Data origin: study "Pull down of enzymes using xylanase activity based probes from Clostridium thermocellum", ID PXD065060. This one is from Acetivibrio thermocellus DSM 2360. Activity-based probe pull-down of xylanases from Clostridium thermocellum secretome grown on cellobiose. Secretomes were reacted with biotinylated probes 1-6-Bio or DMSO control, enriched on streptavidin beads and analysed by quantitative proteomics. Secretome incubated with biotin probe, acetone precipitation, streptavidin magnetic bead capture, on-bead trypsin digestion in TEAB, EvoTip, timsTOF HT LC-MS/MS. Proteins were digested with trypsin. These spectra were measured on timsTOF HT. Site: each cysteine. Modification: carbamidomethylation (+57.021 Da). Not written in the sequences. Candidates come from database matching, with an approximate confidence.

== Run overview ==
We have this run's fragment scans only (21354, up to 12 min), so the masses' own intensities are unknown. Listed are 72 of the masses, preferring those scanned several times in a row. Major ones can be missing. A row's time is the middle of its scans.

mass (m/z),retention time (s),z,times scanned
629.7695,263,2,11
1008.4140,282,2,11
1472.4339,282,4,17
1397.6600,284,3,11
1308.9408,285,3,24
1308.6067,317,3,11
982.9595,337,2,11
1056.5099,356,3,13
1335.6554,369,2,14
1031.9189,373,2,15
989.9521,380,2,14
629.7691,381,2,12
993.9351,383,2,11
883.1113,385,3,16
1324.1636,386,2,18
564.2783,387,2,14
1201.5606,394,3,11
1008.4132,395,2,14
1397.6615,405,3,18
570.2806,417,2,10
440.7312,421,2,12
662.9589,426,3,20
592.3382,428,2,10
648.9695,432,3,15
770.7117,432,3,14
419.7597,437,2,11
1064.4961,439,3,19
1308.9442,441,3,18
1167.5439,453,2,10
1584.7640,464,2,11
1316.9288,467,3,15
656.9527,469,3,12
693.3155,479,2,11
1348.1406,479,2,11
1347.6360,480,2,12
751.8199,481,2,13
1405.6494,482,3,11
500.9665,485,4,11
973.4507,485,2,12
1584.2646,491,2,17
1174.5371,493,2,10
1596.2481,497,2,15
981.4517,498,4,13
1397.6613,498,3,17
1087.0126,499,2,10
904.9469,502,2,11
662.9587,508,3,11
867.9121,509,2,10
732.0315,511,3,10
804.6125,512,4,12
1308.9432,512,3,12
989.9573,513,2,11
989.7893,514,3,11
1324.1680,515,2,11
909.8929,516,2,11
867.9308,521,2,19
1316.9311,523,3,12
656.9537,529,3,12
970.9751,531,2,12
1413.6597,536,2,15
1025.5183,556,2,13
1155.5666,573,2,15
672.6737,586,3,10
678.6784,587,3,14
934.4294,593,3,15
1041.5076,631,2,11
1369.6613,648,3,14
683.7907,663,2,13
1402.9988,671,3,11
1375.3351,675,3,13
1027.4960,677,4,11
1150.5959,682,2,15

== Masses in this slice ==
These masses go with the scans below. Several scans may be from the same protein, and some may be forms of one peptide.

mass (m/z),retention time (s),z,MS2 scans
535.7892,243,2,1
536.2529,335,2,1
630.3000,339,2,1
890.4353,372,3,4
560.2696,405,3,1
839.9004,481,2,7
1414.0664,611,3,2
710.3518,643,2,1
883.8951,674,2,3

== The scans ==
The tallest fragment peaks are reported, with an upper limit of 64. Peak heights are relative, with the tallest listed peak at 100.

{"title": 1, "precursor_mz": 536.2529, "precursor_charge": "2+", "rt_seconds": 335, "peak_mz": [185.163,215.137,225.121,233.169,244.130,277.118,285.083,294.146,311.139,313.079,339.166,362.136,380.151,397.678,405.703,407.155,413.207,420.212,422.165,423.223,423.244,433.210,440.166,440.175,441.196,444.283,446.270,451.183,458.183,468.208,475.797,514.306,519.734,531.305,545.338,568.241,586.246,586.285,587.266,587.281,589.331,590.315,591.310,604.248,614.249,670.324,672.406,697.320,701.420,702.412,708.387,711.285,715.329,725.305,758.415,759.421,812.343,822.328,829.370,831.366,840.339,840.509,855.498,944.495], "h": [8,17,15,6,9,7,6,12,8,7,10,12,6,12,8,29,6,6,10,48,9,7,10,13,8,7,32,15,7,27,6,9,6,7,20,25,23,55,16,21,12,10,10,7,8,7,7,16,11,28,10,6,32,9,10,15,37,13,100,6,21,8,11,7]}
Ion assignments: 423.22 y3 +FEK, 586.29 y4 +Y, 715.33 y5 +E, 829.37 y6 +N, 697.32 y5-H2O, 812.34 y6-NH3, 225.12 b2-H2O, 339.17 b3-H2O, 468.21 b4-H2O, 215.14 a2, 407.16 int NEY
Best match: ELNEYFEK (high, 99%)
Source protein: DUF1858 domain-containing protein (Cthe_3092, A3DK08)

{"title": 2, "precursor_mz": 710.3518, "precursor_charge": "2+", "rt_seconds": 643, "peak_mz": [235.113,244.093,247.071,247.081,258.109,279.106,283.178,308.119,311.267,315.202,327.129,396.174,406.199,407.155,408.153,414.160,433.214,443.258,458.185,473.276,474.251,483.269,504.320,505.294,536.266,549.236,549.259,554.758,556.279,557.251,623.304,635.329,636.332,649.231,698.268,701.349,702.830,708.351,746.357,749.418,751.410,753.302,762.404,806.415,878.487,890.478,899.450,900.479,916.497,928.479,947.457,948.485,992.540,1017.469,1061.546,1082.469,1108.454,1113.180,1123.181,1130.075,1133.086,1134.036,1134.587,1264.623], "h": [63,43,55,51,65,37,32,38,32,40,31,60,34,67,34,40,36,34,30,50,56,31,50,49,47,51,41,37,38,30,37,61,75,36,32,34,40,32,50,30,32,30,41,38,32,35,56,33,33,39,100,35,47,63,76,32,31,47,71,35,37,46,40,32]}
Ion assignments: 549.24 y4, 947.46 y8, 247.07 b2 +DM, 701.35 prec-H2O^2
Best match: DMIIADVLQMDR (fairly high, 90%)
Source protein: DUF1858 domain-containing protein (Cthe_3092, A3DK08)

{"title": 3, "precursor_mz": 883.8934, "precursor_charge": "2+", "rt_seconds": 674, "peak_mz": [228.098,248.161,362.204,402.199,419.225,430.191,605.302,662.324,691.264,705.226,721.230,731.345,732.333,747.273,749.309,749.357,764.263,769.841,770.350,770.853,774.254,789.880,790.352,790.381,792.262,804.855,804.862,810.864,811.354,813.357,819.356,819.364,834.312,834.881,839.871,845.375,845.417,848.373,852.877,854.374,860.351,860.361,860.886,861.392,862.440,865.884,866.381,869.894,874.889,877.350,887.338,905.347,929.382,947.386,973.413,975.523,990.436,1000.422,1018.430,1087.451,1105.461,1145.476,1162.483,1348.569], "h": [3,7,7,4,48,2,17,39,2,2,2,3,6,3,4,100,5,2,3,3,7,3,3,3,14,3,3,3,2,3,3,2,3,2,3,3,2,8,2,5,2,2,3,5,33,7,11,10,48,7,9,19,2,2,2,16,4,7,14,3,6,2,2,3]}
Ion assignments: no ion series assigned
Best match: no reliable match

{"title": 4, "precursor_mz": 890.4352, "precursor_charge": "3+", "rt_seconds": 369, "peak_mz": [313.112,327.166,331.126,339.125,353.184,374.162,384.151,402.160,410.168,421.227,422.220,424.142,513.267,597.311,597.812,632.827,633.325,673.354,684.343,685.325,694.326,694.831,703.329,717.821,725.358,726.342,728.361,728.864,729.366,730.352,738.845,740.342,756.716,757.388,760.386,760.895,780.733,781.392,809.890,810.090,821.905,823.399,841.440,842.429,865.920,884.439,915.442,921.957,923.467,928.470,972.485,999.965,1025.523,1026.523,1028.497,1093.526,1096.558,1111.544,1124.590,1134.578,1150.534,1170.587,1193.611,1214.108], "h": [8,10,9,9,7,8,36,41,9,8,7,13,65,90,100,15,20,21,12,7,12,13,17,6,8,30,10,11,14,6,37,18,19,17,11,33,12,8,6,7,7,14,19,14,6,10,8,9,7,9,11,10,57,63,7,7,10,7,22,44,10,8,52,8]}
Ion assignments: no ion series assigned
Best match: none found

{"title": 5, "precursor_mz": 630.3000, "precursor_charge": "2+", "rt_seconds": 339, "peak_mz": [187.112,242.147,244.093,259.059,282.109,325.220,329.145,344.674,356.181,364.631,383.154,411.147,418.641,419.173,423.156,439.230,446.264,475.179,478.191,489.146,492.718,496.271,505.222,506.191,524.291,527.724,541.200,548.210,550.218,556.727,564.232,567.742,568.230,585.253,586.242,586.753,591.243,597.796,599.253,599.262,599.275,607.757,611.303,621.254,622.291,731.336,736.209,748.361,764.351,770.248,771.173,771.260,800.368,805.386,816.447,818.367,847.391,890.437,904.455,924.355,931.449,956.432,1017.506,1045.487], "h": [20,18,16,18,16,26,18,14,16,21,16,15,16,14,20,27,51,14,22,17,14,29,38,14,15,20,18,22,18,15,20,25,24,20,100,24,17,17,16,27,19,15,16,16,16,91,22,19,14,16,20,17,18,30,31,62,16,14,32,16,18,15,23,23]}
Ion assignments: 439.23 y3 +YTR, 731.34 y5 +YE, 818.37 y6 +S, 931.45 y7 +L, 1045.49 y8 +N, 329.15 b3 +DVN
Best match: DVNLSYEYTR (high, 99%)
Source protein: Malic protein NAD-binding protein (Cthe_0344, A3DCA3)

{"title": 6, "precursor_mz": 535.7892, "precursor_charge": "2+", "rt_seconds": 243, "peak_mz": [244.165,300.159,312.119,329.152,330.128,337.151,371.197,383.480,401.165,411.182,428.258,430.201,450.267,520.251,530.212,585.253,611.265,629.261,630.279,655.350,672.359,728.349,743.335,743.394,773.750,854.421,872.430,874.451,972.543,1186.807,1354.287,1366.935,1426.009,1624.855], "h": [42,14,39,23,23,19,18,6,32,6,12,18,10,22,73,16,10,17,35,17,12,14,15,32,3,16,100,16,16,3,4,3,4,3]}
Ion assignments: 244.17 y2 +PK, 672.36 y6, 743.39 y7 +A, 872.43 y8 +E, 728.35 b7, 854.42 y8-H2O, 312.12 int EAE-H2O, 330.13 int EAE, 401.17 int EAEA
Best match: VVEAEAEVPK (high, 99%)
Source protein: Flotillin-like protein FloA (floA, A3DDR3)

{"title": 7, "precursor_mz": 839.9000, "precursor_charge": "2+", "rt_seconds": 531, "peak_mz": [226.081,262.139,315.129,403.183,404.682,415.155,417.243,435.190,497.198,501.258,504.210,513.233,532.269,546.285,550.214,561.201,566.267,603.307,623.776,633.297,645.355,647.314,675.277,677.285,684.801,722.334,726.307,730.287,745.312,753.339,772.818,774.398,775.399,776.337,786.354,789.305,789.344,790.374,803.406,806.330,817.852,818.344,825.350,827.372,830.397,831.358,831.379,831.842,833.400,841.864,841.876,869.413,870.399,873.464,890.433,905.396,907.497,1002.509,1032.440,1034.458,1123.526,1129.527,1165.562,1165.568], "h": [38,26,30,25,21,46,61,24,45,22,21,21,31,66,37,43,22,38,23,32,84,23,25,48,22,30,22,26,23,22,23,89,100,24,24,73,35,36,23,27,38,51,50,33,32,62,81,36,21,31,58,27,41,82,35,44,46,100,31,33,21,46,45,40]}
Ion assignments: 417.24 y3 +EIR, 546.29 y4 +E, 645.36 y5 +V, 774.40 y6 +E, 873.46 y7 +V, 1002.51 y8 +E, 1165.57 y9 +Y, 647.31 y10^2 +Q, 790.37 y13^2 +N(deam)GN, 677.29 b6, 806.33 b7 +E, 905.40 b8 +V, 497.20 b5-NH3, 789.31 b7-NH3, 831.38 prec-NH3^2, 415.16 int N(deam)GNQ
Best match: VN(deam)GNQYEVEVEEIR (fairly high, 95%)
Source protein: Biotin/lipoyl attachment domain-containing protein (Cthe_0700, A3DDA6)

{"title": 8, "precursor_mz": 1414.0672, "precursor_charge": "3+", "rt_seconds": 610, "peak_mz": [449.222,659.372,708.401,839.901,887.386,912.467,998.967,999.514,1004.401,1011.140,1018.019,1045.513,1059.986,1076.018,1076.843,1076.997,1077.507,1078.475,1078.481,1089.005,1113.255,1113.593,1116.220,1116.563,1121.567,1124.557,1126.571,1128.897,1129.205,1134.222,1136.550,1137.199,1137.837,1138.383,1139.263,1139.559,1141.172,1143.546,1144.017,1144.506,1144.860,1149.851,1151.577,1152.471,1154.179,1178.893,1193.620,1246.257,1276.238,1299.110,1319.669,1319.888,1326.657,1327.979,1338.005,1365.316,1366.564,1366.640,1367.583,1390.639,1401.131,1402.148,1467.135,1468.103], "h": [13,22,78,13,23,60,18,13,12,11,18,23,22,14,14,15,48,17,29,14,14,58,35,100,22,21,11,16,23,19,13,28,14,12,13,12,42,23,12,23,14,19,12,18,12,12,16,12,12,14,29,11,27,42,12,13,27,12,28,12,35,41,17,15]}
Ion assignments: no ion series assigned
Best match: no reliable match

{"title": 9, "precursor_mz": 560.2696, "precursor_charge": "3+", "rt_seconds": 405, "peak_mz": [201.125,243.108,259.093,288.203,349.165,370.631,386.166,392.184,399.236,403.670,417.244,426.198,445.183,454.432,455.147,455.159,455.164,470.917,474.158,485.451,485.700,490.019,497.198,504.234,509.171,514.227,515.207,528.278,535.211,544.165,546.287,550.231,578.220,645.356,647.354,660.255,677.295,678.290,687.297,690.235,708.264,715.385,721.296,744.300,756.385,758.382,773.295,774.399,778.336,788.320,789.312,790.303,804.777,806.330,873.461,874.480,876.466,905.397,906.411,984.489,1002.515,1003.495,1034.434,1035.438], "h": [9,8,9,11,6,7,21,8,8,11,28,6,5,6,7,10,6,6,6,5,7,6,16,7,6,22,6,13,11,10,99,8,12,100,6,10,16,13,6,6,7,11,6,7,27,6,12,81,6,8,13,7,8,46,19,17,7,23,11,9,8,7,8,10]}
Same neutral mass as scan 7, at another charge, but 2 min earlier. The peaks in common include scan 7's b7, b8, y3, y4, y5, y6, y7 and y8.
Ion assignments: 288.20 y2 +IR, 417.24 y3 +E, 546.29 y4 +E, 645.36 y5 +V, 774.40 y6 +E, 873.46 y7 +V, 1002.52 y8 +E, 386.17 b4, 514.23 b5 +Q, 677.30 b6 +Y, 806.33 b7 +E, 905.40 b8 +V, 1034.43 b9 +E, 399.24 y3-H2O, 528.28 y4-H2O, 756.39 y6-H2O, 984.49 y8-H2O, 497.20 b5-NH3, 660.26 b6-NH3, 788.32 b7-H2O, 789.31 b7-NH3, 778.34 a7, 243.11 int NQ, 259.09 int EE, 392.18 int YEV, 535.21 int NQYE, 1035.44 b9+i
Best match: VN(deam)GNQYEVEVEEIR (fairly high, 90%)
Source protein: Biotin/lipoyl attachment domain-containing protein (Cthe_0700, A3DDA6)

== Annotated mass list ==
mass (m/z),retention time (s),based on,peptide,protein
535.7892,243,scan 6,VVEAEAEVPK,floA
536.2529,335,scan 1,ELNEYFEK,DUF1858 domain-containing protein (A3DK08)
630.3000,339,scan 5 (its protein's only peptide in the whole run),DVNLSYEYTR,Malic protein NAD-binding protein (A3DCA3) (rests on one peptide)
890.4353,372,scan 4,unknown,-
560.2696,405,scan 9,VN(deam)GNQYEVEVEEIR,Biotin/lipoyl attachment domain-containing protein (A3DDA6)
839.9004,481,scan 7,VN(deam)GNQYEVEVEEIR,Biotin/lipoyl attachment domain-containing protein (A3DDA6)
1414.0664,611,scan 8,unknown,-
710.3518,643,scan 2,DMIIADVLQMDR,DUF1858 domain-containing protein (A3DK08)
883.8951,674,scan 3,unknown,-

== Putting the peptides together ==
- Scans 1 and 2: 2 peptides of DUF1858 domain-containing protein (Cthe_3092, A3DK08). These scans cover residues 6-17 and 58-65 of its 68 residues.